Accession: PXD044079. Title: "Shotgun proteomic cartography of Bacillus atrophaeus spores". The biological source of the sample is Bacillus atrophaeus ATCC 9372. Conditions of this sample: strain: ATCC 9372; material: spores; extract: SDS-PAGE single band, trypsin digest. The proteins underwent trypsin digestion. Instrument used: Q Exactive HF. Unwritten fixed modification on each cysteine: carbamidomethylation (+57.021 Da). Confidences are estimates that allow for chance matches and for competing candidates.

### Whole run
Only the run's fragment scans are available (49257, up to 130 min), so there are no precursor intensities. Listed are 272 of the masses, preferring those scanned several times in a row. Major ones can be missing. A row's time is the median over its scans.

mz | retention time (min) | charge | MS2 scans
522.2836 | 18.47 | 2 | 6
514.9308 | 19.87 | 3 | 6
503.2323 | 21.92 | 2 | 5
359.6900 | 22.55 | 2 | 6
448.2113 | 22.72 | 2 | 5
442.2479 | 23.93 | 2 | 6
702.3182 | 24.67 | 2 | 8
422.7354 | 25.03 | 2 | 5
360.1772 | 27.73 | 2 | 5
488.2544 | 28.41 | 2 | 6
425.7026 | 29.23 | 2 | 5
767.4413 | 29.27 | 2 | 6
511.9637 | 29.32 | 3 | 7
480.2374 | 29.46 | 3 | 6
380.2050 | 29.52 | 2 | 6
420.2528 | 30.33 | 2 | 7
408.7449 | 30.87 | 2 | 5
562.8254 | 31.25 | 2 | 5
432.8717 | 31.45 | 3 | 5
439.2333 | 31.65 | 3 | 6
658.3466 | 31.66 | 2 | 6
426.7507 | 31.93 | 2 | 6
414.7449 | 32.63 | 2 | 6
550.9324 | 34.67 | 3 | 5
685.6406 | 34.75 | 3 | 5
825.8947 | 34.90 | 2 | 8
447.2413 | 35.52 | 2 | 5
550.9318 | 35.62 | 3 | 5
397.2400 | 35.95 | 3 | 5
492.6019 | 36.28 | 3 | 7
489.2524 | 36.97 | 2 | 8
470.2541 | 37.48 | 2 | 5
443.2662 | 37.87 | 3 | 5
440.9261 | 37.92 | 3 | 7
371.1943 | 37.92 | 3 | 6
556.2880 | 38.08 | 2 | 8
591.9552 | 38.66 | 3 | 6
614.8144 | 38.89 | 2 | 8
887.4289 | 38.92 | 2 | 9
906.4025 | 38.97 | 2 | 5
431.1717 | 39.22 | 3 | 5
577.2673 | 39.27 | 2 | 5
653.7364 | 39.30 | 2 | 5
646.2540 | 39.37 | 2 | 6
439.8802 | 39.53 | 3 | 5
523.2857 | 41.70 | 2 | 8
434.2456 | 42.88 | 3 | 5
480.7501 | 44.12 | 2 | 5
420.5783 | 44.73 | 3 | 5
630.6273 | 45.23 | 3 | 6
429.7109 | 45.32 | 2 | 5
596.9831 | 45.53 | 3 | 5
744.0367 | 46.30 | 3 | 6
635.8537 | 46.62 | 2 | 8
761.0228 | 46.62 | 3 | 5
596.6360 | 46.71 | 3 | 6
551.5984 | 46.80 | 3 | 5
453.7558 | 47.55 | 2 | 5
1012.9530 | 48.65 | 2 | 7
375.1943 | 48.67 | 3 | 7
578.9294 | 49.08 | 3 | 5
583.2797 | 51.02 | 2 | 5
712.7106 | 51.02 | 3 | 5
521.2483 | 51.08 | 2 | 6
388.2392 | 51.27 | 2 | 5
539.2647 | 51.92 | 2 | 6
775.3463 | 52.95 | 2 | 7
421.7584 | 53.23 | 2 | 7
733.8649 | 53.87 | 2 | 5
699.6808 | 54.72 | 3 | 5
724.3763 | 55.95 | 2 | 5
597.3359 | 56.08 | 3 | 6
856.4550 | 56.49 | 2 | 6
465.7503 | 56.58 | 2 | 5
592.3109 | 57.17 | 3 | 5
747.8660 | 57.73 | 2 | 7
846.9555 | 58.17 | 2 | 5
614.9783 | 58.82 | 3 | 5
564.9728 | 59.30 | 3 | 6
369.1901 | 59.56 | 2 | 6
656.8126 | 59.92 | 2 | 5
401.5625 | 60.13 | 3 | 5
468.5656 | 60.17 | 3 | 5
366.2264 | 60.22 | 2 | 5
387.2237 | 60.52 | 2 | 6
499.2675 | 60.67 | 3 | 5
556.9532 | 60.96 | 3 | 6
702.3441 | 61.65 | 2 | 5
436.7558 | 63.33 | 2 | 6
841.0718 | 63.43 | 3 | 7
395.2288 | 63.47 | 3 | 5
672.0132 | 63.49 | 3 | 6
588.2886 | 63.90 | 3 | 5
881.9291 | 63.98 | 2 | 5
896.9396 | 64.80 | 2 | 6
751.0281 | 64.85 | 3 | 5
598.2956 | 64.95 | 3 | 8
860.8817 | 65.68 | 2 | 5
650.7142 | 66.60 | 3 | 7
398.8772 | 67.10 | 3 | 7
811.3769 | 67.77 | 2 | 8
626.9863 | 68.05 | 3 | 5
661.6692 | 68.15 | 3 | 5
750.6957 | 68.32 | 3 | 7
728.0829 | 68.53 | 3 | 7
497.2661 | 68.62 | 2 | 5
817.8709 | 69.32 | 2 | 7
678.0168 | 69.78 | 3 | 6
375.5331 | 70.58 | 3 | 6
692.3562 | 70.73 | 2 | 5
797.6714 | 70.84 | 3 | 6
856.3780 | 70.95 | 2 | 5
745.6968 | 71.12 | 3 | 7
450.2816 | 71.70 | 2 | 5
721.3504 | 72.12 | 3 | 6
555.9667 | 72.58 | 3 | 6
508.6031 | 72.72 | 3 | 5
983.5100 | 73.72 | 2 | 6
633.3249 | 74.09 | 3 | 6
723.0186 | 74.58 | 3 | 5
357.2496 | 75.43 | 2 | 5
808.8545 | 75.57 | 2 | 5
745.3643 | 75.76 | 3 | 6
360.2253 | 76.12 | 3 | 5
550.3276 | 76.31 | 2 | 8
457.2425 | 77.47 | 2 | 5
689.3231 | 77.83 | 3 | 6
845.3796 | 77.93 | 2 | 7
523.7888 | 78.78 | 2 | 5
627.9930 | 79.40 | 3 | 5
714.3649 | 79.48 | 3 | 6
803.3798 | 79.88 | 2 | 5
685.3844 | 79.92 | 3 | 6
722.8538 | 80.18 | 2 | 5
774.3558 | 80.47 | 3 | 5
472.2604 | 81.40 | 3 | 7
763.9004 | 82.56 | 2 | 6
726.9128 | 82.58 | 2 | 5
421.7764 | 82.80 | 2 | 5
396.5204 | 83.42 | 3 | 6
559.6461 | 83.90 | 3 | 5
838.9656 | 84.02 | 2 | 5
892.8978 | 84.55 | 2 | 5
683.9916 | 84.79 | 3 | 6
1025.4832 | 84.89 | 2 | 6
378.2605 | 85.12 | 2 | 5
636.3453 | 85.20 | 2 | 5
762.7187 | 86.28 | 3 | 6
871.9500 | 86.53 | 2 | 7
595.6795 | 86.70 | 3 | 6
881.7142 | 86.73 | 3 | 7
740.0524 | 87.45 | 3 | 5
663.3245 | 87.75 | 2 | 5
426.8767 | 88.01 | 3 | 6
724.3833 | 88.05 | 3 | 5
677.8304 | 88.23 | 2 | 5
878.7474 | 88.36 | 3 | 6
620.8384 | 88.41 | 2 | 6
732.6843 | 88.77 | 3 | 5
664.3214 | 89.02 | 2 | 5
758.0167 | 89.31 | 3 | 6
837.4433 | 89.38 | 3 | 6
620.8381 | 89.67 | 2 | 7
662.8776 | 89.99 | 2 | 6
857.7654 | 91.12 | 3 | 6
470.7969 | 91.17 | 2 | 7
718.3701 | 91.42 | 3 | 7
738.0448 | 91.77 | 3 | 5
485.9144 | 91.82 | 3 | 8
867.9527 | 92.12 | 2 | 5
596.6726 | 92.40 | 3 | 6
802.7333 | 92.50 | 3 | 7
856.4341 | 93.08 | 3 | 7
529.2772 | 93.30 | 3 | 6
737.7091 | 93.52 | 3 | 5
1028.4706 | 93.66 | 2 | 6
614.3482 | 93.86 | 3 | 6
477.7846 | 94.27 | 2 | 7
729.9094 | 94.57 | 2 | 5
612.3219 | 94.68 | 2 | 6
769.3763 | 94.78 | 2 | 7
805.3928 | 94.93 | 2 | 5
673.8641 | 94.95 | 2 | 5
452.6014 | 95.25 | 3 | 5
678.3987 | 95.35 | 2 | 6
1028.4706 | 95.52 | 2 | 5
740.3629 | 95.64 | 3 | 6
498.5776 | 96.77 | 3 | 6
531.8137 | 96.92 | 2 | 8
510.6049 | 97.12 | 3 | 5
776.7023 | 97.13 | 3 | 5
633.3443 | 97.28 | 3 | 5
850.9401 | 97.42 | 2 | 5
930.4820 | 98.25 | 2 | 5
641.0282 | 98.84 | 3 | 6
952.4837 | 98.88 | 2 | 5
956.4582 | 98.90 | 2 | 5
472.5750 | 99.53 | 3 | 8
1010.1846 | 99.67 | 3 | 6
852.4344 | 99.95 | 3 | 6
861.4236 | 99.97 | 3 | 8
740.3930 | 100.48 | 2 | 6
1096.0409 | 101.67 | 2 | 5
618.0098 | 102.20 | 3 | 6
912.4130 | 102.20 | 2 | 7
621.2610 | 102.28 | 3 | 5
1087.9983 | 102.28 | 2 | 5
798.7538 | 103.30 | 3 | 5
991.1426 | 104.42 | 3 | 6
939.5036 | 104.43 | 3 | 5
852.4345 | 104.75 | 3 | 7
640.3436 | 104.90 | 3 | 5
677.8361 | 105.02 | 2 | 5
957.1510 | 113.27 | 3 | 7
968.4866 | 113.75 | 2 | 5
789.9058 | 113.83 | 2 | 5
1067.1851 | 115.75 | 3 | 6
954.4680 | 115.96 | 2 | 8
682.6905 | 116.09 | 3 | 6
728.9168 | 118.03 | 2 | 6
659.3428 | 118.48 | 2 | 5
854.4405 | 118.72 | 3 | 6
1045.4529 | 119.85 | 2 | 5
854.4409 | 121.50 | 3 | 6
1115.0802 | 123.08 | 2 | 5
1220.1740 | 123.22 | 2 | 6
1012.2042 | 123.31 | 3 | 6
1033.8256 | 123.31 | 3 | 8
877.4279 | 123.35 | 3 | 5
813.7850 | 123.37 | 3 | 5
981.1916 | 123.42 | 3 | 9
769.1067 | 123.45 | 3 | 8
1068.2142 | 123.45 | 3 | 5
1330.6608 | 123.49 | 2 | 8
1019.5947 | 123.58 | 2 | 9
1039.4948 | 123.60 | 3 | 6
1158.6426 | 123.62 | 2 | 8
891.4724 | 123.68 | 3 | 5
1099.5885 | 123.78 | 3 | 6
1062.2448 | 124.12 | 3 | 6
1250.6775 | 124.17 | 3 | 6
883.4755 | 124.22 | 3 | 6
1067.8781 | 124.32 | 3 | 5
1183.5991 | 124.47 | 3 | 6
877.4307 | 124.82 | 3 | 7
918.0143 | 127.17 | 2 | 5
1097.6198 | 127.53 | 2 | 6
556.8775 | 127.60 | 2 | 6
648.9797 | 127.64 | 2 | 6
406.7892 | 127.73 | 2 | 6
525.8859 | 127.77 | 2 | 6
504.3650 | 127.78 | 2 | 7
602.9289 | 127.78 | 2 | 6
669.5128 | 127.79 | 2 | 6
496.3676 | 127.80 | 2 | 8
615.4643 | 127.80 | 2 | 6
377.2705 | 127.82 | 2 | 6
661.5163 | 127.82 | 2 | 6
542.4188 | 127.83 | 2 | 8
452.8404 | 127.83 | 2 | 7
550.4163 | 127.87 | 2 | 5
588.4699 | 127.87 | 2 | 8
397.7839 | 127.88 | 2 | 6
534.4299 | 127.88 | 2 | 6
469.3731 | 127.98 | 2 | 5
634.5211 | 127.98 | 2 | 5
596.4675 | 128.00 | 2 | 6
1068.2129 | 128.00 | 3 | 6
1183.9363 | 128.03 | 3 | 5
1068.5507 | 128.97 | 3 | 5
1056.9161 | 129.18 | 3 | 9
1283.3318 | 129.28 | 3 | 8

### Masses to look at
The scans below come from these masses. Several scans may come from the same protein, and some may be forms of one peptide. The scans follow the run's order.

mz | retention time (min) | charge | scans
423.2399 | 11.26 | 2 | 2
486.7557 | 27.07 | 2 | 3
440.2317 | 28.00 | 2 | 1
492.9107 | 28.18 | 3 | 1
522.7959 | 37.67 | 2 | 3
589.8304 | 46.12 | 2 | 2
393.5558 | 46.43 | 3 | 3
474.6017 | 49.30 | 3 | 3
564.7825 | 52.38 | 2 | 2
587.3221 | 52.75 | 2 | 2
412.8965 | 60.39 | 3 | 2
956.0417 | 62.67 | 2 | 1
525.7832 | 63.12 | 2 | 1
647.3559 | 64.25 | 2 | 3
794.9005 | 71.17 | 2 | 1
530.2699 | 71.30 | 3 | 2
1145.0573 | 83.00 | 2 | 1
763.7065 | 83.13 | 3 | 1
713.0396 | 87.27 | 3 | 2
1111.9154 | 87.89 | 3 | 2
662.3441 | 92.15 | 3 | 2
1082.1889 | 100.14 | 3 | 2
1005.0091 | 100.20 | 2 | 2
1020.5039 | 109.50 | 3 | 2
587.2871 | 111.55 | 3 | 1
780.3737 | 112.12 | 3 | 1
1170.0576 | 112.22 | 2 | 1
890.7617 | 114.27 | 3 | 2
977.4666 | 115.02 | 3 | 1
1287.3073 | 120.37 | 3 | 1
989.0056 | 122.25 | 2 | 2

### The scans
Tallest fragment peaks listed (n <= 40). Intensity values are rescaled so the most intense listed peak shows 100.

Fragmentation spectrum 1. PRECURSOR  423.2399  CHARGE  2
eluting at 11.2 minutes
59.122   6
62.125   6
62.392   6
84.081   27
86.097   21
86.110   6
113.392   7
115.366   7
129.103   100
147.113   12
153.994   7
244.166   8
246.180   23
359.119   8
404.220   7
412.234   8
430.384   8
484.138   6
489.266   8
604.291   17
Peaks accounted for: 147.113 y1 +K | 246.180 y2 +V | 489.266 y5 +GAD | 604.291 y6 +D | 129.103 y1-H2O | 359.119 internal DGAD | 84.081 imm(K-NH3) | 86.097 imm(L/I)
Top hit: LKDGADVK (0.90) / KDIENVK (0.05)
The evidence is split between these peptides.

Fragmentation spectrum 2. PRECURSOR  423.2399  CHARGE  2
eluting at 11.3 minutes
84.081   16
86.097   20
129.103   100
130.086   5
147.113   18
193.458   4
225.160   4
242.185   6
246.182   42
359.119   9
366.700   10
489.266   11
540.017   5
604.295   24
The same precursor as scan 1 and at about the same time. Shared peaks include scan 1's y1, y2, y5 and y6.
Peaks accounted for: 147.113 y1 +K | 246.182 y2 +V | 489.266 y5 +GAD | 604.295 y6 +D | 366.700 y7²⁺ +K | 242.185 b2 +LK | 129.103 y1-H2O | 130.086 y1-NH3 | 225.160 b2-NH3 | 359.119 internal DGAD | 84.081 imm(K-NH3) | 86.097 imm(L/I)
Top hit: LKDGADVK (0.90) / KDIENVK (0.05)
The evidence is split between these peptides.

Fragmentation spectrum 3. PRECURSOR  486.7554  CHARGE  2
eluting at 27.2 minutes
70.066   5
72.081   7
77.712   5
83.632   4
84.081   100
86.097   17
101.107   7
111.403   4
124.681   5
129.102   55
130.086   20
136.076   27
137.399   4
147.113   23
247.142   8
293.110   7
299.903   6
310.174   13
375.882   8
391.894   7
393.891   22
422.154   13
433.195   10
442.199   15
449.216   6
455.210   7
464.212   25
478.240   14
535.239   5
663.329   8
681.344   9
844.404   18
Peaks accounted for: 147.113 y1 +K | 310.174 y2 +Y | 681.344 y5 +EEI | 844.404 y6 +Y | 663.329 b5 | 129.102 y1-H2O | 130.086 y1-NH3 | 101.107 a1 | 478.240 precursor-NH3²⁺ | 422.154 internal YEE | 535.239 internal YEEI | 84.081 imm(K-NH3) | 86.097 imm(L/I) | 136.076 imm(Y)
Top hit: KYEEIYK (0.98)

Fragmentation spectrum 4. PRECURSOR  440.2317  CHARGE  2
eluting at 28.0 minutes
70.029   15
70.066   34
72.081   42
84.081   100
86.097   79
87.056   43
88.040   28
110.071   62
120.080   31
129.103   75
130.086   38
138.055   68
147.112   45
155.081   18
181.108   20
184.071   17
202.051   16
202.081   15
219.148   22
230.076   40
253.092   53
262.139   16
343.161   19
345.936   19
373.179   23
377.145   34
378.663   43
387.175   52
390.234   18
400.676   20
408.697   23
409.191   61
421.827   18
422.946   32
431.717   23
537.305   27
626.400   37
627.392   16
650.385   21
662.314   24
Peaks accounted for: 147.112 y1 +K | 262.139 y2 +D | 390.234 y3 +K | 537.305 y4 +F | 650.385 y5 +L | 230.076 b2 +ND | 343.161 b3 +L | 129.103 y1-H2O | 130.086 y1-NH3 | 87.056 a1 | 202.081 a2 | 431.717 precursor-NH3²⁺ | 84.081 imm(K-NH3) | 86.097 imm(L/I) | 88.040 imm(D) | 120.080 imm(F)
Top hit: NDLFKDK (0.99)

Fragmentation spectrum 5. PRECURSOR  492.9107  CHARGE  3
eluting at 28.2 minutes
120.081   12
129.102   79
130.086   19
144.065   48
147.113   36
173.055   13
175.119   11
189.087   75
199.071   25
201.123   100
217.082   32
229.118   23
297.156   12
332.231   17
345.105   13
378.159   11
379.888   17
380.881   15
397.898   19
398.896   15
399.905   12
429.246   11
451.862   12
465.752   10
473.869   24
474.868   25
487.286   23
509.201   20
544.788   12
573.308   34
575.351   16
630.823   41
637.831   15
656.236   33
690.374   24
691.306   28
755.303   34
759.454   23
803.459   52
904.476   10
Peaks accounted for: 147.113 y1 +K | 332.231 y3 +GK | 575.351 y5 +KD | 690.374 y6 +D | 803.459 y7 +L | 487.286 y9²⁺ +GI | 573.308 y11²⁺ +GD | 630.823 y12²⁺ +D | 217.082 b2 +DT | 129.102 y1-H2O | 130.086 y1-NH3 | 429.246 y4-H2O | 199.071 b2-H2O | 189.087 a2 | 345.105 internal DGDG
Top hit: DTDGDGILDKDGKK (0.99)

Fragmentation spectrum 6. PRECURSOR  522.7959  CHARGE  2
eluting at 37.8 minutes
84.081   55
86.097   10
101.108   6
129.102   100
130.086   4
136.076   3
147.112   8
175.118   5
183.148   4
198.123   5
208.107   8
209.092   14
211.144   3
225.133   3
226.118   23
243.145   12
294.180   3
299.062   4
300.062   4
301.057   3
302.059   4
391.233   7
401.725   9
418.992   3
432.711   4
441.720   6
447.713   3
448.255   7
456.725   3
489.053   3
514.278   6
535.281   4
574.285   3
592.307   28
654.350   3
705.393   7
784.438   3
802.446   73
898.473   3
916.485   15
Peaks accounted for: 147.112 y1 +K | 294.180 y2 +F | 391.233 y3 +P | 448.255 y4 +G | 535.281 y5 +S | 592.307 y6 +G | 705.393 y7 +I | 802.446 y8 +P | 401.725 y8²⁺ | 916.485 y9 +N | 243.145 b2 +KN | 654.350 b7 | 898.473 b9 +PF | 129.102 y1-H2O | 130.086 y1-NH3 | 784.438 y8-H2O | 225.133 b2-H2O | 226.118 b2-NH3 | 101.108 a1 | 514.278 precursor-NH3²⁺ | 183.148 internal PI-CO | 211.144 internal PI | 84.081 imm(K-NH3) | 86.097 imm(L/I)
Top hit: KNPIGSGPFK (0.99)

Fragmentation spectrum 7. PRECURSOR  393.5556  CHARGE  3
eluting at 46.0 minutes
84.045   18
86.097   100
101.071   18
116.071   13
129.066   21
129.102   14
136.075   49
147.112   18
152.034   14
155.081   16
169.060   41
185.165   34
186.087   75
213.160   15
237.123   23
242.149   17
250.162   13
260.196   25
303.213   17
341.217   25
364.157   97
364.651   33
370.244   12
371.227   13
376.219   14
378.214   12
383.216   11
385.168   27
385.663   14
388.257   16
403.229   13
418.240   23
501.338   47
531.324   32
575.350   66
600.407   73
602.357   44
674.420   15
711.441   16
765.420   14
Peaks accounted for: 147.112 y1 +K | 303.213 y2 +R | 418.240 y3 +D | 531.324 y4 +L | 602.357 y5 +A | 765.420 y6 +Y | 383.216 y6²⁺ | 129.102 y1-H2O | 101.071 a1 | 84.045 imm(Q-NH3) | 86.097 imm(L/I) | 136.075 imm(Y)
Top hit: QALTYALDRK (0.98)

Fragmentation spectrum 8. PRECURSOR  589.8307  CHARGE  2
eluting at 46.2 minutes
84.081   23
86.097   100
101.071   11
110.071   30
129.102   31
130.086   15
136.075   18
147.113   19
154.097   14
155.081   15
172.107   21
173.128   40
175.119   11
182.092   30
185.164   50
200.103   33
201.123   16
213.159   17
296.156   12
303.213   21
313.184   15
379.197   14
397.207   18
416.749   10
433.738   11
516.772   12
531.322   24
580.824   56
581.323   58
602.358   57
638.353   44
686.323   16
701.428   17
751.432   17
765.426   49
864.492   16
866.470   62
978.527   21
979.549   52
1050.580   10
The same neutral mass as scan 7, at another charge and at about the same time. Shared peaks include scan 7's y1, y2, y4, y5 and y6.
Peaks accounted for: 147.113 y1 +K | 303.213 y2 +R | 531.322 y4 +LD | 602.358 y5 +A | 765.426 y6 +Y | 866.470 y7 +T | 433.738 y7²⁺ | 979.549 y8 +L | 1050.580 y9 +A | 200.103 b2 +QA | 313.184 b3 +L | 516.772 b9²⁺ | 129.102 y1-H2O | 130.086 y1-NH3 | 182.092 b2-H2O | 296.156 b3-NH3 | 397.207 b4-NH3 | 101.071 a1 | 172.107 a2 | 580.824 precursor-H2O²⁺ | 581.323 precursor-NH3²⁺ | 84.081 imm(K-NH3) | 86.097 imm(L/I) | 136.075 imm(Y)
Top hit: QALTYALDRK (0.99)

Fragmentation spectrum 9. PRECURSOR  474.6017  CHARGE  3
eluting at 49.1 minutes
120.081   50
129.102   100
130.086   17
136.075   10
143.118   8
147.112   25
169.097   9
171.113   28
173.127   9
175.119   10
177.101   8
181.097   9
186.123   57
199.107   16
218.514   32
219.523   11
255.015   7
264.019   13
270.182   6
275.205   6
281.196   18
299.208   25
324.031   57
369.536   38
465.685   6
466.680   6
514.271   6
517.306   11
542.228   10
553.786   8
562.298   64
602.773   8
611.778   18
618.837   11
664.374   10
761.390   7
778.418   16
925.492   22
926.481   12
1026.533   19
Peaks accounted for: 147.112 y1 +K | 275.205 y2 +K | 517.306 y4 +NQ | 664.374 y5 +F | 778.418 y6 +N | 925.492 y7 +F | 1026.533 y8 +T | 562.298 y9²⁺ +P | 618.837 y10²⁺ +I | 186.123 b2 +GK | 299.208 b3 +I | 129.102 y1-H2O | 130.086 y1-NH3 | 761.390 y6-NH3 | 553.786 y9-NH3²⁺ | 169.097 b2-NH3 | 281.196 b3-H2O | 171.113 internal PT-CO | 181.097 internal PT-H2O | 199.107 internal PT | 120.081 imm(F)
Top hit: GKIPTFNFNQKK (0.99)

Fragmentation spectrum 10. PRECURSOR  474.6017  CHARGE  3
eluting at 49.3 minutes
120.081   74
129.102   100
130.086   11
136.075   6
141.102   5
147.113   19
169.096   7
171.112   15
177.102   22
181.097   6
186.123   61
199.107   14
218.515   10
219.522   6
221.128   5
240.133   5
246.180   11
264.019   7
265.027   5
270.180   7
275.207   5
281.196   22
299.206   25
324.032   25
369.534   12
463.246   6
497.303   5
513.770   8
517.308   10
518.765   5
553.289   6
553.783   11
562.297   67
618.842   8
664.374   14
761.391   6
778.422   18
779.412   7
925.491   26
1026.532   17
The same precursor as scan 9 and at about the same time. Recurring here: scan 9's y2, y4, y5, y6, y7, y8, y9²⁺ and y10²⁺.
Peaks accounted for: 147.113 y1 +K | 275.207 y2 +K | 517.308 y4 +NQ | 664.374 y5 +F | 778.422 y6 +N | 925.491 y7 +F | 463.246 y7²⁺ | 1026.532 y8 +T | 513.770 y8²⁺ | 562.297 y9²⁺ +P | 618.842 y10²⁺ +I | 186.123 b2 +GK | 299.206 b3 +I | 497.303 b5 +PT | 129.102 y1-H2O | 130.086 y1-NH3 | 761.391 y6-NH3 | 553.289 y9-H2O²⁺ | 553.783 y9-NH3²⁺ | 169.096 b2-NH3 | 281.196 b3-H2O | 141.102 b3-H2O²⁺ | 171.112 internal PT-CO | 181.097 internal PT-H2O | 199.107 internal PT | 120.081 imm(F)
Top hit: GKIPTFNFNQKK (0.99)

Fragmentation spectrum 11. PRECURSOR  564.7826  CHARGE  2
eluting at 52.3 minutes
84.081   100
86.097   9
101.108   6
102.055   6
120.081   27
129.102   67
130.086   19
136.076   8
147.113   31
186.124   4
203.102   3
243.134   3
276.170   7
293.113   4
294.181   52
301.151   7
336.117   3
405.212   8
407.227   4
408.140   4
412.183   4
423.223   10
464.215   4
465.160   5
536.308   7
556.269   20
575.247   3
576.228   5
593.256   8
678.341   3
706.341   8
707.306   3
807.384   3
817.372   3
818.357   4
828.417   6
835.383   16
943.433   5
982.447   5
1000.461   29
Peaks accounted for: 147.113 y1 +K | 294.181 y2 +F | 423.223 y3 +E | 536.308 y4 +I | 828.417 y6 +YE | 943.433 y7 +D | 1000.461 y8 +G | 186.124 b2 +KG | 301.151 b3 +D | 464.215 b4 +Y | 593.256 b5 +E | 706.341 b6 +I | 835.383 b7 +E | 982.447 b8 +F | 129.102 y1-H2O | 130.086 y1-NH3 | 276.170 y2-H2O | 405.212 y3-H2O | 575.247 b5-H2O | 576.228 b5-NH3 | 817.372 b7-H2O | 818.357 b7-NH3 | 101.108 a1 | 678.341 a6 | 807.384 a7 | 556.269 precursor-NH3²⁺ | 243.134 internal EI | 293.113 internal YE | 336.117 internal GDY | 408.140 internal DYE | 465.160 internal GDYE | 84.081 imm(K-NH3) | 86.097 imm(L/I) | 102.055 imm(E) | 120.081 imm(F) | 136.076 imm(Y)
Top hit: KGDYEIEFK (0.99)

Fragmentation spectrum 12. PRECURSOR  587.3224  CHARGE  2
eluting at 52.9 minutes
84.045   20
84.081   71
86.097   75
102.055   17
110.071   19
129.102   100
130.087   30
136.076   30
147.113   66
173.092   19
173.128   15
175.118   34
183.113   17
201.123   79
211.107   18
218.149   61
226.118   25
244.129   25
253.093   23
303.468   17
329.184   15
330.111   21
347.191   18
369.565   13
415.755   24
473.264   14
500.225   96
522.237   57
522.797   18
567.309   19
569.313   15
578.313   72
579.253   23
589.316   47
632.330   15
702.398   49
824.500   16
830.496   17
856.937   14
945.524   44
Peaks accounted for: 147.113 y1 +K | 218.149 y2 +A | 347.191 y3 +E | 589.316 y5 +LE | 702.398 y6 +L | 830.496 y7 +K | 415.755 y7²⁺ | 945.524 y8 +D | 473.264 y8²⁺ | 522.797 y9²⁺ +V | 129.102 y1-H2O | 130.087 y1-NH3 | 329.184 y3-H2O | 211.107 b2-H2O | 567.309 b5-H2O | 102.055 a1 | 201.123 a2 | 578.313 precursor-H2O²⁺ | 244.129 internal DK | 84.045 imm(E-H2O) | 84.081 imm(K-NH3) | 86.097 imm(L/I)
Top hit: EVDKLLEEAK (0.99)

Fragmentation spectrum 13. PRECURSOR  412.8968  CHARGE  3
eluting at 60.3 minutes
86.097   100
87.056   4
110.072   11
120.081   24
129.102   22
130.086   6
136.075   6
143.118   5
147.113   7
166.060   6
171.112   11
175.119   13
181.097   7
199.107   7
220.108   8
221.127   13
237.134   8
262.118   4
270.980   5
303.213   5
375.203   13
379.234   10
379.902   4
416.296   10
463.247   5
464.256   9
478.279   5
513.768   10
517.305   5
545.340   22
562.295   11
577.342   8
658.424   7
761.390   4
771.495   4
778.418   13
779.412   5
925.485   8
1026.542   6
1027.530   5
Relative to scan 9, the neutral mass is about 185.11 Da lighter. The peaks in common include scan 9's y1, y4, y6, y7, y8 and y9²⁺.
Peaks accounted for: 147.113 y1 +K | 517.305 y4 +NQK | 778.418 y6 +NF | 925.485 y7 +F | 463.247 y7²⁺ | 1026.542 y8 +T | 513.768 y8²⁺ | 562.295 y9²⁺ +P | 375.203 y9³⁺ | 129.102 y1-H2O | 130.086 y1-NH3 | 761.390 y6-NH3 | 171.112 internal PT-CO | 181.097 internal PT-H2O | 199.107 internal PT | 262.118 internal FN | 86.097 imm(L/I) | 87.056 imm(N) | 120.081 imm(F)
Top hit: IPTFNFNQKK (0.99)
Apparently also in the isolation window: VHINILEIKR, charge 3, m/z 412.26; its peaks: 175.119 y1 | 237.134 b2 | 303.213 y2 | 416.296 y3 | 464.256 b4 | 545.340 y4 | 577.342 b5 | 658.424 y5

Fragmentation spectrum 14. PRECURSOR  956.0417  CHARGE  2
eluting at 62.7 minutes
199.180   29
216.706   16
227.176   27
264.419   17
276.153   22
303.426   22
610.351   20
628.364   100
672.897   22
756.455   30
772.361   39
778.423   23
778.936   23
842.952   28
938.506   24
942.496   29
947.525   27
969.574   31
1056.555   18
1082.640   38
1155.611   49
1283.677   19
Peaks accounted for: 276.153 y2 +EK | 628.364 y6 | 756.455 y7 +K | 969.574 y9 +NV | 1082.640 y10 +L | 778.423 y14²⁺ | 842.952 y15²⁺ +E | 227.176 b2 +LL | 942.496 b8 | 1056.555 b9 +N | 1155.611 b10 +V | 610.351 y6-H2O | 199.180 a2 | 947.525 precursor-NH3²⁺
Top hit: LLETDEKLNVKPALAEK (0.99)

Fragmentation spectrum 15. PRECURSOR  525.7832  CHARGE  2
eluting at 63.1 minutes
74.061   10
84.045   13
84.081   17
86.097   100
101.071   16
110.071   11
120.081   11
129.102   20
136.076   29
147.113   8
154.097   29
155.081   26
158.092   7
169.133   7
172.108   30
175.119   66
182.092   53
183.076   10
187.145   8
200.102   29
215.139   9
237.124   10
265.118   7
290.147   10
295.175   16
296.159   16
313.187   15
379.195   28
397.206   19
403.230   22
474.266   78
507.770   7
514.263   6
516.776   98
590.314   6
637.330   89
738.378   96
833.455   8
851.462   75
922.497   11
Against scan 7, this peptide measures about 128.09 Da lighter. Shifted by that mass: scan 7's y2 to 175.119 (y1 here), y3 to 290.147 (y2 here), y4 to 403.230 (y3 here), y5 to 474.266 (y4 here), y6 to 637.330 (y5 here).
Peaks accounted for: 175.119 y1 +R | 290.147 y2 +D | 403.230 y3 +L | 474.266 y4 +A | 637.330 y5 +Y | 738.378 y6 +T | 851.462 y7 +L | 922.497 y8 +A | 200.102 b2 +QA | 313.187 b3 +L | 158.092 y1-NH3 | 833.455 y7-H2O | 182.092 b2-H2O | 183.076 b2-NH3 | 295.175 b3-H2O | 296.159 b3-NH3 | 397.206 b4-NH3 | 101.071 a1 | 172.108 a2 | 516.776 precursor-H2O²⁺ | 187.145 internal LT-CO | 215.139 internal LT | 237.124 internal TY-CO | 265.118 internal TY | 74.061 imm(T) | 84.045 imm(Q-NH3) | 86.097 imm(L/I) | 136.076 imm(Y)
Top hit: QALTYALDR (0.99)

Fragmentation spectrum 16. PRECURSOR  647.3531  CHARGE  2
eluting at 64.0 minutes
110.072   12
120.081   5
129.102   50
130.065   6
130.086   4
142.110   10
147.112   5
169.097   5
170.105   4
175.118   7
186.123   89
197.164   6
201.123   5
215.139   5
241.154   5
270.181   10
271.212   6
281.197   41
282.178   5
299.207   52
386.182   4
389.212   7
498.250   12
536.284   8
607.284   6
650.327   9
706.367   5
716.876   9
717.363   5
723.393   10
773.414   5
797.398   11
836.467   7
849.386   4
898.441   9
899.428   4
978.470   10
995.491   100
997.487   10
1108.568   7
Against scan 9, this peptide measures about 128.09 Da lighter. The peaks in common include that scan's b2, b3 and y1. Moved by the same mass: that scan's y4 to 389.212 (y3 here), y5 to 536.284 (y4 here), y6 to 650.327 (y5 here), y7 to 797.398 (y6 here), y8 to 898.441 (y7 here).
Peaks accounted for: 147.112 y1 +K | 389.212 y3 +NQ | 536.284 y4 +F | 650.327 y5 +N | 797.398 y6 +F | 898.441 y7 +T | 995.491 y8 +P | 498.250 y8²⁺ | 1108.568 y9 +I | 186.123 b2 +GK | 299.207 b3 +I | 129.102 y1-H2O | 130.086 y1-NH3 | 978.470 y8-NH3 | 169.097 b2-NH3 | 281.197 b3-H2O | 282.178 b3-NH3 | 271.212 a3 | 607.284 internal PTFNF | 120.081 imm(F)
Top hit: GKIPTFNFNQK (0.99)

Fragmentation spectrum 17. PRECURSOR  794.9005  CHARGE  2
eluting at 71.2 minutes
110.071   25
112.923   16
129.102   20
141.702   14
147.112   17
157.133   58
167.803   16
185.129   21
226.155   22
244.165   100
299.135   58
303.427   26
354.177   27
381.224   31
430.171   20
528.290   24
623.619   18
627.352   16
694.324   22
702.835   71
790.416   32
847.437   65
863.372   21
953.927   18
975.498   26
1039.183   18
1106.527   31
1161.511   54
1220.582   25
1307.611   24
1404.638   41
Peaks accounted for: 147.112 y1 +K | 244.165 y2 +P | 381.224 y3 +H | 528.290 y4 +F | 627.352 y5 +V | 790.416 y6 +Y | 847.437 y7 +G | 975.498 y8 +Q | 1106.527 y9 +M | 1220.582 y10 +N | 1307.611 y11 +S | 1404.638 y12 +P | 702.835 y12²⁺ | 185.129 b2 +AI | 129.102 y1-H2O | 226.155 y2-H2O | 694.324 y12-NH3²⁺ | 157.133 a2 | 299.135 internal PSN | 430.171 internal PSNM | 110.071 imm(H)
Top hit: AIPSNMQGYVFHPK (0.99)

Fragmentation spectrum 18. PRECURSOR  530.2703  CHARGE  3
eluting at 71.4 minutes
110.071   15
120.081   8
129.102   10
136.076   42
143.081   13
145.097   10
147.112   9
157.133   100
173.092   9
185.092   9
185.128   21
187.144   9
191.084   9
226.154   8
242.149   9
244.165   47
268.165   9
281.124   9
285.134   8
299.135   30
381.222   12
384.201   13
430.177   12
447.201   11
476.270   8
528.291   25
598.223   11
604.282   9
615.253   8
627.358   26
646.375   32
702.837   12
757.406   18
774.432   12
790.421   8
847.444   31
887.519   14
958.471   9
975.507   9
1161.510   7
Same neutral mass as scan 17, in a different charge state and at about the same time. The peaks in common include that scan's y2, y3, y4, y5, y6, y7, y8 and y12²⁺.
Peaks accounted for: 147.112 y1 +K | 244.165 y2 +P | 381.222 y3 +H | 528.291 y4 +F | 627.358 y5 +V | 790.421 y6 +Y | 847.444 y7 +G | 975.507 y8 +Q | 702.837 y12²⁺ | 185.128 b2 +AI | 129.102 y1-H2O | 226.154 y2-H2O | 958.471 y8-NH3 | 157.133 a2 | 185.092 internal PS | 281.124 internal PSN-H2O | 285.134 internal FH | 299.135 internal PSN | 384.201 internal VFH | 430.177 internal PSNM | 615.253 internal PSNMQG | 110.071 imm(H) | 120.081 imm(F) | 136.076 imm(Y)
Top hit: AIPSNMQGYVFHPK (0.99)
Apparently also in the isolation window: ATLQGLSELK, charge 2, m/z 530.31; its peaks: 173.092 b2 | 476.270 y4 | 646.375 y6 | 774.432 y7 | 887.519 y8

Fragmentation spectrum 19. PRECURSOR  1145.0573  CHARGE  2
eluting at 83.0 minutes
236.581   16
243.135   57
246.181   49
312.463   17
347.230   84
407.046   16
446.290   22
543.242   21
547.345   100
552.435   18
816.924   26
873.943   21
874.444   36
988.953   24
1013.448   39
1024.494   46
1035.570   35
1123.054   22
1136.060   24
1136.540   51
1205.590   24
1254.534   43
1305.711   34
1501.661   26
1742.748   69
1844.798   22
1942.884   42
Peaks accounted for: 246.181 y2 +VK | 347.230 y3 +T | 446.290 y4 +V | 547.345 y5 +T | 1035.570 y9 | 1305.711 y12 +GGR | 873.943 y15²⁺ +DYY | 243.135 b2 +LE | 543.242 b5 +AND | 1254.534 b11 | 1742.748 b15 | 1942.884 b17 +TV | 1013.448 b18-H2O²⁺ | 1136.060 precursor-H2O²⁺ | 1136.540 precursor-NH3²⁺ | 874.444 y15²⁺ M+1
Top hit: LEANDDYYGGRPYLDTVTVK (0.90)

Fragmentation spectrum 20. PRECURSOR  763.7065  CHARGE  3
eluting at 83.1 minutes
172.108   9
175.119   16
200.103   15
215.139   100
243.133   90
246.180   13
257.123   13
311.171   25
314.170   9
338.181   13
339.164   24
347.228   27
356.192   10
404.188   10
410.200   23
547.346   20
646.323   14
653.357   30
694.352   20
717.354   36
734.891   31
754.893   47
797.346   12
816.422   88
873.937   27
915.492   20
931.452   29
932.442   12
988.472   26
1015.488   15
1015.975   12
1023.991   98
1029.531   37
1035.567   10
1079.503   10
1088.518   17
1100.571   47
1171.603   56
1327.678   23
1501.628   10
The same neutral mass as scan 19, at another charge and at about the same time. The peaks in common include that scan's b2, y2, y3, y5, y9 and y15²⁺.
Peaks accounted for: 246.180 y2 +VK | 347.228 y3 +T | 547.346 y5 +TV | 1035.567 y9 | 653.357 y12²⁺ +GGR | 734.891 y13²⁺ +Y | 816.422 y14²⁺ +Y | 873.937 y15²⁺ +D | 931.452 y16²⁺ +D | 988.472 y17²⁺ +N | 1023.991 y18²⁺ +A | 1088.518 y19²⁺ +E | 243.133 b2 +LE | 314.170 b3 +A | 1079.503 y19-H2O²⁺ | 410.200 b4-H2O | 215.139 a2
Top hit: LEANDDYYGGRPYLDTVTVK (0.99)
Apparently also in the isolation window: QAGVAANVVAEINDR, charge 2, m/z 763.90; its peaks: 175.119 y1 | 200.103 b2 | 257.123 b3 | 356.192 b4 | 404.188 y3 | 717.354 y6 | 915.492 y8 | 1029.531 y9 | 1100.571 y10 | 1171.603 y11

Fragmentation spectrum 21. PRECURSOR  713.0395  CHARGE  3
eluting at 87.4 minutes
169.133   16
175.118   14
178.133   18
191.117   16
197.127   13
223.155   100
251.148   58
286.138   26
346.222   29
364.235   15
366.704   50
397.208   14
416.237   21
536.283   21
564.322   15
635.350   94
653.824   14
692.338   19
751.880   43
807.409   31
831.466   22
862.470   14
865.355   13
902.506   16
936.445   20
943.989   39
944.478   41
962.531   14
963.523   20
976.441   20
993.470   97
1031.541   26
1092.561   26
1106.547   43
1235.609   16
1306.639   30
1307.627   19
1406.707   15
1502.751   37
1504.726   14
Peaks accounted for: 564.322 y4 | 807.409 y6 +NE | 936.445 y7 +E | 993.470 y8 +G | 1106.547 y9 +L | 1235.609 y10 +E | 1306.639 y11 +A | 653.824 y11²⁺ | 1502.751 y13 +PV | 751.880 y13²⁺ | 943.989 y17²⁺ | 251.148 b2 +HI | 364.235 b3 +L | 536.283 b5 +GD | 635.350 b6 +V | 366.704 b7²⁺ +P | 831.466 b8 +V | 416.237 b8²⁺ | 902.506 b9 +A | 1031.541 b10 +E | 976.441 y8-NH3 | 346.222 b3-H2O | 223.155 a2 | 169.133 internal VP-CO | 197.127 internal VP | 286.138 internal LGD | 397.208 internal PVAE
Top hit: HILGDVPVAELGENEFNRK (0.99)

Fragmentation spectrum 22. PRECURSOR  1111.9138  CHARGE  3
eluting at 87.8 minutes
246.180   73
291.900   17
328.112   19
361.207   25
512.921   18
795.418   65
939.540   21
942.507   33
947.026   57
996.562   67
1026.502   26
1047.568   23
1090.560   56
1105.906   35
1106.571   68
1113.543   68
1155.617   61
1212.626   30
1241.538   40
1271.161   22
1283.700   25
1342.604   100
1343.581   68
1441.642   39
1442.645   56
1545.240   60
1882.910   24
Peaks accounted for: 246.180 y2 +VK | 361.207 y3 +D | 795.418 y7 | 1241.538 y11 | 1342.604 y12 +T | 1441.642 y13 +V | 1882.910 y17 | 942.507 b8 | 1155.617 b10 +NV | 1283.700 b11 +K | 947.026 b17²⁺ | 996.562 b18²⁺ +V | 1212.626 b22²⁺ | 1545.240 y28-H2O²⁺ | 1105.906 precursor-H2O³⁺ | 1442.645 y13 M+1
Top hit: LLETDEKLNVKPALAEKVTESDDGLTYDVK (0.90)

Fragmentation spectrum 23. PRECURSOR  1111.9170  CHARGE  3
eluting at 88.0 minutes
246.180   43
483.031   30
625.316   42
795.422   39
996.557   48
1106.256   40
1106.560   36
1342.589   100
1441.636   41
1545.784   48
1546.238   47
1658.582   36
Same precursor as scan 22 and at about the same time. Recurring here: scan 22's b18²⁺, y2, y7 and y12.
Peaks accounted for: 246.180 y2 +VK | 625.316 y5 +TYD | 795.422 y7 +GL | 1342.589 y12 | 996.557 b18²⁺ | 1545.784 y28-NH3²⁺
Top hit: LLETDEKLNVKPALAEKVTESDDGLTYDVK (0.60)

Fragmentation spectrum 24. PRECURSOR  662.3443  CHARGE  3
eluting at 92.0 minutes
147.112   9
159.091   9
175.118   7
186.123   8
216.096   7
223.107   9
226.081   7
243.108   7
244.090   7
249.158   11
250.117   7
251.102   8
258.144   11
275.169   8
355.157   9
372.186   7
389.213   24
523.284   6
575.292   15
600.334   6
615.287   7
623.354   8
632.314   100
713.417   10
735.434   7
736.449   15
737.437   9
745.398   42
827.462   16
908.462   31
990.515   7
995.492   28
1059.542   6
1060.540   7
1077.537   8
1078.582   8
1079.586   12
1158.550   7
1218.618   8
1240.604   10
Peaks accounted for: 147.112 y1 +K | 275.169 y2 +Q | 389.213 y3 +N | 575.292 y4 +W | 632.314 y5 +G | 745.398 y6 +I | 908.462 y7 +Y | 995.492 y8 +S | 1158.550 y9 +Y | 600.334 b6 | 713.417 b7 +L | 827.462 b8 +N | 990.515 b9 +Y | 1240.604 b11 +SY | 258.144 y2-NH3 | 372.186 y3-NH3 | 615.287 y5-NH3 | 1059.542 b10-H2O | 1060.540 b10-NH3 | 223.107 internal YS-CO | 243.108 internal NQ | 251.102 internal YS | 159.091 imm(W)
Top hit: VKSDLGLNYSYIGWNQK (0.99)

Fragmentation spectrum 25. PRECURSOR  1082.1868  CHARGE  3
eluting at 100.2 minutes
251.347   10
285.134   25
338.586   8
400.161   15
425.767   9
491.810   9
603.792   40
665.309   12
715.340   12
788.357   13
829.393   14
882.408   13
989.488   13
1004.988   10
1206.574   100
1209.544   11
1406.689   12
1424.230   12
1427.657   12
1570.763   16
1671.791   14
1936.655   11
Peaks accounted for: 1206.574 y10 | 603.792 y10²⁺ | 1406.689 y12 +SI | 285.134 b2 +FH | 400.161 b3 +D | 829.393 b15-H2O²⁺
Top hit: FHDGKELTADDVVFTYSIPLDKDYNGER (0.60)

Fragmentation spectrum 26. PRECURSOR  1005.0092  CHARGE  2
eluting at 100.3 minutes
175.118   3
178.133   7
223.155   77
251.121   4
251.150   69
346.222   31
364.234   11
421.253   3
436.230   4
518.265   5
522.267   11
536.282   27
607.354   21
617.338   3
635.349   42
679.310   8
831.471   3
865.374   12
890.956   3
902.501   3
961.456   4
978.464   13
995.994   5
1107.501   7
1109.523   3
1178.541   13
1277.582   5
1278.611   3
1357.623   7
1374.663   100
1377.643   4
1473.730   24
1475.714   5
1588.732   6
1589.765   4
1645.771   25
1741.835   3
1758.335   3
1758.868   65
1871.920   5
Against scan 21, the neutral mass is about 128.09 Da lighter. Recurring here: scan 21's b2, b3, b5, b6, b8 and b9. Moved by the same mass: that scan's y4 to 436.230 (y3 here), y6 to 679.310 (y5 here), y8 to 865.374 (y7 here), y9 to 978.464 (y8 here), y10 to 1107.501 (y9 here).
Peaks accounted for: 175.118 y1 +R | 436.230 y3 +FN | 679.310 y5 +NE | 865.374 y7 +GE | 978.464 y8 +L | 1107.501 y9 +E | 1178.541 y10 +A | 1374.663 y12 +PV | 1473.730 y13 +V | 1645.771 y15 +GD | 1758.868 y16 +L | 251.150 b2 +HI | 364.234 b3 +L | 421.253 b4 +G | 536.282 b5 +D | 635.349 b6 +V | 831.471 b8 +PV | 902.501 b9 +A | 1357.623 y12-NH3 | 1741.835 y16-NH3 | 346.222 b3-H2O | 518.265 b5-H2O | 617.338 b6-H2O | 223.155 a2 | 607.354 a6 | 995.994 precursor-H2O²⁺
Top hit: HILGDVPVAELGENEFNR (0.99)

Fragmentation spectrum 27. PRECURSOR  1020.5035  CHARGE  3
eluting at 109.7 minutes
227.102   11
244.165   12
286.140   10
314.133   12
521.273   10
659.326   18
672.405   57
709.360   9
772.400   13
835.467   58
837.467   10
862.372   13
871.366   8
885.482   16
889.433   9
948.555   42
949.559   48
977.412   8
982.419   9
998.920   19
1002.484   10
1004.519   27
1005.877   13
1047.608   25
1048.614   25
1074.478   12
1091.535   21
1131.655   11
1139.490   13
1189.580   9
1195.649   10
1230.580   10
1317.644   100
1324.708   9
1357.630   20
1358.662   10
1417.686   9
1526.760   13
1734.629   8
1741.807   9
Peaks accounted for: 244.165 y2 +PK | 521.273 y4 +NY | 1004.519 y8 | 1317.644 y11 +PES | 659.326 y11²⁺ | 772.400 b7 | 885.482 b8 +L | 1357.630 b13 | 286.140 internal GEV | 314.133 internal PES
Top hit: KAMVDQVLNGDGEVADVPESPLSWNYPK as its M+1 isotope (0.90)

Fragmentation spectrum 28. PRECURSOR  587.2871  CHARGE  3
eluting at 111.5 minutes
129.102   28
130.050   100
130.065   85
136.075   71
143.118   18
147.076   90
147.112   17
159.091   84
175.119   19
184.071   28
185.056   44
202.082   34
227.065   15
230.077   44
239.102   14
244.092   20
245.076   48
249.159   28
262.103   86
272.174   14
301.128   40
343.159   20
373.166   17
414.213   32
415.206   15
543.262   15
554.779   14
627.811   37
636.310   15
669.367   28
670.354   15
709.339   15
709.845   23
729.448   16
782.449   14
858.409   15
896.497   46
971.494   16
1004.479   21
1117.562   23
Peaks accounted for: 147.076 y1 +Q | 262.103 y2 +D | 1004.479 y7 | 1117.562 y8 +I | 627.811 y9²⁺ +H | 709.339 y10²⁺ +Y | 230.077 b2 +ND | 343.159 b3 +L | 130.050 y1-NH3 | 244.092 y2-H2O | 245.076 y2-NH3 | 543.262 y4-H2O | 858.409 y6-NH3 | 202.082 a2 | 301.128 internal YH | 373.166 internal WW | 414.213 internal LYH | 136.075 imm(Y) | 159.091 imm(W) | 709.845 y10²⁺ M+1
Top hit: NDLYHIEKWWLDQ (0.99)

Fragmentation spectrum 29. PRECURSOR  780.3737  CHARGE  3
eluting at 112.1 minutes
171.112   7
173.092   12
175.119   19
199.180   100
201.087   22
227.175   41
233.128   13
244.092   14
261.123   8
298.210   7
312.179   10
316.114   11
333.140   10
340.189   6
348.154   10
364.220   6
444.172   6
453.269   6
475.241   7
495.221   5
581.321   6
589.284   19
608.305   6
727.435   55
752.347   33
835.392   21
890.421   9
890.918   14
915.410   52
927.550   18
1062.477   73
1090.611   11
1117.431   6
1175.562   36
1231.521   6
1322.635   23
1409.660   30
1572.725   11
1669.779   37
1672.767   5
Peaks accounted for: 175.119 y1 +R | 312.179 y2 +H | 475.241 y3 +Y | 589.284 y4 +N | 752.347 y5 +Y | 915.410 y6 +Y | 1062.477 y7 +F | 1175.562 y8 +L | 1322.635 y9 +F | 1409.660 y10 +S | 1572.725 y11 +Y | 1669.779 y12 +P | 835.392 y12²⁺ | 227.175 b2 +LI | 298.210 b3 +A | 890.421 y13-H2O²⁺ | 199.180 a2 | 173.092 internal AE-CO | 201.087 internal AE | 233.128 internal PY-CO | 244.092 internal DQ | 261.123 internal PY | 316.114 internal AED | 348.154 internal PYS | 444.172 internal AEDQ | 495.221 internal PYSF | 608.305 internal PYSFL | 890.918 y13-H2O²⁺ M+1
Top hit: LIAEDQPYSFLFYYNYHR (0.99)

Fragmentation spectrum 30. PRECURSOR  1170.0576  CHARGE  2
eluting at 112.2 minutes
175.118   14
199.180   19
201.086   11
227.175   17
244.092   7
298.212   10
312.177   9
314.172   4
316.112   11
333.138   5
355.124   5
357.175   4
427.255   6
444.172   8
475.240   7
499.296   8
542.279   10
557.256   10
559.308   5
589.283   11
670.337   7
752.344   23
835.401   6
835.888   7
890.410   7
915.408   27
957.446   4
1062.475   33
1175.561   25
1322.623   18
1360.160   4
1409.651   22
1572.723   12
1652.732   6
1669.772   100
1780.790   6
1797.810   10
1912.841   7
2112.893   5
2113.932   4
The same neutral mass as scan 29, at another charge and at about the same time. Recurring here: scan 29's y5, y6, y7, y8, y9, y10, y11 and y12.
Peaks accounted for: 175.118 y1 +R | 312.177 y2 +H | 475.240 y3 +Y | 589.283 y4 +N | 752.344 y5 +Y | 915.408 y6 +Y | 1062.475 y7 +F | 1175.561 y8 +L | 1322.623 y9 +F | 1409.651 y10 +S | 1572.723 y11 +Y | 1669.772 y12 +P | 1912.841 y14 +DQ | 227.175 b2 +LI | 298.212 b3 +A | 427.255 b4 +E | 542.279 b5 +D | 670.337 b6 +Q | 1652.732 y12-NH3 | 1780.790 y13-NH3 | 890.410 y13-H2O²⁺ | 199.180 a2 | 201.086 internal AE | 244.092 internal DQ | 314.172 internal IAE | 316.112 internal AED | 444.172 internal AEDQ
Top hit: LIAEDQPYSFLFYYNYHR (0.99)

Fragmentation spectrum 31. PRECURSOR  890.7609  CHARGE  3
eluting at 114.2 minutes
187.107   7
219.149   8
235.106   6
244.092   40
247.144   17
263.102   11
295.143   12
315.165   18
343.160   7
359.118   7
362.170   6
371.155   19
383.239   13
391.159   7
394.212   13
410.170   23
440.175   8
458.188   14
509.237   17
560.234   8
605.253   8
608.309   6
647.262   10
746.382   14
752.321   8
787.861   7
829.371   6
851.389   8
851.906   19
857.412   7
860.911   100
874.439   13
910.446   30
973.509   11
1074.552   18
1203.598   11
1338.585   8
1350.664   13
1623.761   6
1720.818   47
Peaks accounted for: 383.239 y3 +HVK | 746.382 y6 +TFD | 874.439 y7 +Q | 973.509 y8 +V | 1074.552 y9 +T | 1203.598 y10 +E | 1350.664 y11 +F | 1623.761 y14 +GTD | 1720.818 y15 +P | 860.911 y15²⁺ | 910.446 y16²⁺ +V | 244.092 b3 +AGD | 343.160 b4 +V | 458.188 b5 +D | 605.253 b6 +F | 752.321 b7 +F | 851.389 b8 +V | 857.412 y7-NH3 | 851.906 y15-H2O²⁺ | 440.175 b5-H2O | 315.165 a4 | 219.149 internal FV-CO | 235.106 internal DF-CO | 247.144 internal FV | 263.102 internal DF | 295.143 internal FF | 362.170 internal VDF | 371.155 internal PGTD | 394.212 internal FFV | 410.170 internal DFF | 509.237 internal VDFF | 647.262 internal PGTDFE
Top hit: AGDVDFFVVPGTDFETVQTFDHVK (0.99)

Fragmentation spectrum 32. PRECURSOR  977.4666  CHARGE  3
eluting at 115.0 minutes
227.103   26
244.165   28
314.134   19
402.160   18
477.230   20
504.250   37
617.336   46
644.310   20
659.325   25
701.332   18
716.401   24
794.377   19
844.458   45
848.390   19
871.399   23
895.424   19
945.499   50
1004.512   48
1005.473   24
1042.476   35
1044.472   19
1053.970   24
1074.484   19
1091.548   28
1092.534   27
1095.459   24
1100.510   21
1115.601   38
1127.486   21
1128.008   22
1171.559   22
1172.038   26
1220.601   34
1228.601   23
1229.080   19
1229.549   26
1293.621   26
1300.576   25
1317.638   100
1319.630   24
Peaks accounted for: 244.165 y2 +PK | 794.377 y6 | 1004.512 y8 +PL | 1091.548 y9 +S | 1220.601 y10 +E | 1317.638 y11 +P | 659.325 y11²⁺ | 644.310 b6 | 1100.510 b11 | 1229.549 b12 +E | 504.250 y4-NH3 | 314.134 internal PES
Top hit: AMVDQVLNGDGEVADVPESPLSWNYPK (0.90)

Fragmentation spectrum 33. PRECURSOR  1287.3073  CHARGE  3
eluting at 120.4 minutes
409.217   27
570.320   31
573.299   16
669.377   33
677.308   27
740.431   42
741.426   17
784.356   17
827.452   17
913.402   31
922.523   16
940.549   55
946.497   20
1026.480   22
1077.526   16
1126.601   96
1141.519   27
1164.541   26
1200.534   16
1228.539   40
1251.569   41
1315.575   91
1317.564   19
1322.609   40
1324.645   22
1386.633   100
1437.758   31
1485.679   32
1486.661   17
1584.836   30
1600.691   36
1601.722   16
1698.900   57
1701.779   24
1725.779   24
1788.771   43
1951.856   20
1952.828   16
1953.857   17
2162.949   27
Peaks accounted for: 409.217 y3 +FSR | 784.356 y6 +DM[Oxidation]I | 913.402 y7 +E | 1026.480 y8 +I | 1141.519 y9 +D | 1228.539 y10 +S | 1315.575 y11 +S | 1386.633 y12 +A | 1485.679 y13 +V | 1600.691 y14 +D | 1701.779 y15 +T | 1788.771 y16 +S | 1951.856 y17 +Y | 570.320 b6 | 669.377 b7 +V | 740.431 b8 +A | 827.452 b9 +S | 940.549 b10 +I | 1126.601 b12 +GE | 1437.758 b15 +PTL | 1584.836 b16 +F | 1698.900 b17 +N | 1164.541 y10-CH4SO | 1251.569 y11-CH4SO | 1322.609 y12-CH4SO | 922.523 b10-H2O | 946.497 b19-NH3²⁺ | 573.299 internal PTLFN | 677.308 internal PLYSTD
Top hit: KGGDLVVASIGEPTLFNPLYSTDVASSDIEDM[Oxidation]IFSR (0.99)

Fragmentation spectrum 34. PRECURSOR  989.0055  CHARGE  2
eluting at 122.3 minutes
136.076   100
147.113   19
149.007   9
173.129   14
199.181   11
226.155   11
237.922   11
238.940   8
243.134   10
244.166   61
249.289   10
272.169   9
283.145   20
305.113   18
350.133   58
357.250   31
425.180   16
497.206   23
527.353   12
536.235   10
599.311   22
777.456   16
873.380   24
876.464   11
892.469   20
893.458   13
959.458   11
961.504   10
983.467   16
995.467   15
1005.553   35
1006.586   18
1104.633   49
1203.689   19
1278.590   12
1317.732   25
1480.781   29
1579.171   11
Peaks accounted for: 147.113 y1 +K | 244.166 y2 +P | 357.250 y3 +L | 527.353 y5 +GI | 777.456 y7 +SY | 892.469 y8 +D | 1005.553 y9 +L | 1104.633 y10 +V | 1203.689 y11 +V | 1317.732 y12 +N | 1480.781 y13 +Y | 350.133 b3 +DAY | 497.206 b4 +F | 873.380 b7 +YNV | 226.155 y2-H2O | 425.180 internal FYN | 136.076 imm(Y)
Top hit: DAYFYNVVLDSYGILPK (0.99)

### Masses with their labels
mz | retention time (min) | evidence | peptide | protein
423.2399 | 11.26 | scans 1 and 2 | LKDGADVK | -
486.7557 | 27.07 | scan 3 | KYEEIYK | AppA (A0ABM5LVI0)
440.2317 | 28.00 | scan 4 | NDLFKDK | AppA (A0ABM5LVI0)
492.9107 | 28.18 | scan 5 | DTDGDGILDKDGKK | AppA (A0ABM5LVI0)
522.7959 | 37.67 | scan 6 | KNPIGSGPFK | AppA (A0ABM5LVI0)
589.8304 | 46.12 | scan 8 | QALTYALDRK | AppA (A0ABM5LVI0)
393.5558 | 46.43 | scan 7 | QALTYALDRK | AppA (A0ABM5LVI0)
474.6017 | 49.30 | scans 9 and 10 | GKIPTFNFNQKK | AppA (A0ABM5LVI0)
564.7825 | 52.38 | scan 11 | KGDYEIEFK | AppA (A0ABM5LVI0)
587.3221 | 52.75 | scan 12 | EVDKLLEEAK | AppA (A0ABM5LVI0)
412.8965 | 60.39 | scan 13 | IPTFNFNQKK | AppA (A0ABM5LVI0)
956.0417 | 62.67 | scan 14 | LLETDEKLNVKPALAEK | AppA (A0ABM5LVI0)
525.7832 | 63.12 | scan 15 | QALTYALDR | AppA (A0ABM5LVI0)
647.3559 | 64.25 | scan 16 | GKIPTFNFNQK | AppA (A0ABM5LVI0)
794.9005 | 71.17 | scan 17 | AIPSNMQGYVFHPK | AppA (A0ABM5LVI0)
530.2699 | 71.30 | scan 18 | AIPSNMQGYVFHPK | AppA (A0ABM5LVI0)
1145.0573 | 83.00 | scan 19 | LEANDDYYGGRPYLDTVTVK | AppA (A0ABM5LVI0)
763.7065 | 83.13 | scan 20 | LEANDDYYGGRPYLDTVTVK | AppA (A0ABM5LVI0)
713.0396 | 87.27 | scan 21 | HILGDVPVAELGENEFNRK | AppA (A0ABM5LVI0)
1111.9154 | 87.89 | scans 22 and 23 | LLETDEKLNVKPALAEKVTESDDGLTYDVK | AppA (A0ABM5LVI0)
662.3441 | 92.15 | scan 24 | VKSDLGLNYSYIGWNQK | AppA (A0ABM5LVI0)
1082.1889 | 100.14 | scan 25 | FHDGKELTADDVVFTYSIPLDKDYNGER (uncertain) | AppA (A0ABM5LVI0), if the peptide is right
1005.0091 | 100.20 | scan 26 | HILGDVPVAELGENEFNR | AppA (A0ABM5LVI0)
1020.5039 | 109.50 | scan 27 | KAMVDQVLNGDGEVADVPESPLSWNYPK as its M+1 isotope | AppA (A0ABM5LVI0)
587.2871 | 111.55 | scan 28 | NDLYHIEKWWLDQ | AppA (A0ABM5LVI0)
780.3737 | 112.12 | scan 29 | LIAEDQPYSFLFYYNYHR | AppA (A0ABM5LVI0)
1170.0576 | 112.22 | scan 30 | LIAEDQPYSFLFYYNYHR | AppA (A0ABM5LVI0)
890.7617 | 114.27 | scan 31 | AGDVDFFVVPGTDFETVQTFDHVK | AppA (A0ABM5LVI0)
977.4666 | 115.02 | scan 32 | AMVDQVLNGDGEVADVPESPLSWNYPK | AppA (A0ABM5LVI0)
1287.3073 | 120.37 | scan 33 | KGGDLVVASIGEPTLFNPLYSTDVASSDIEDM[Oxidation]IFSR | AppA (A0ABM5LVI0)
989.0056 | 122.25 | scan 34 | DAYFYNVVLDSYGILPK | AppA (A0ABM5LVI0)

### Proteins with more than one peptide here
- Scans 3, 4, 5, 6, 7, 8, 9, 10, 11, 12, 13, 14, 15, 16, 17, 18, 19, 20, 21, 22, 24, 26, 27, 28, 29, 30, 31, 32, 33 and 34: 25 peptides of AppA (BATR1942_03325, A0ABM5LVI0). These scans cover residues 42-107, 154-162, 167-211, 223-242, 256-303, 307-355, 367-380, 470-479 and 490-541 of its 541 residues. Scans 23 and 25 may belong here too.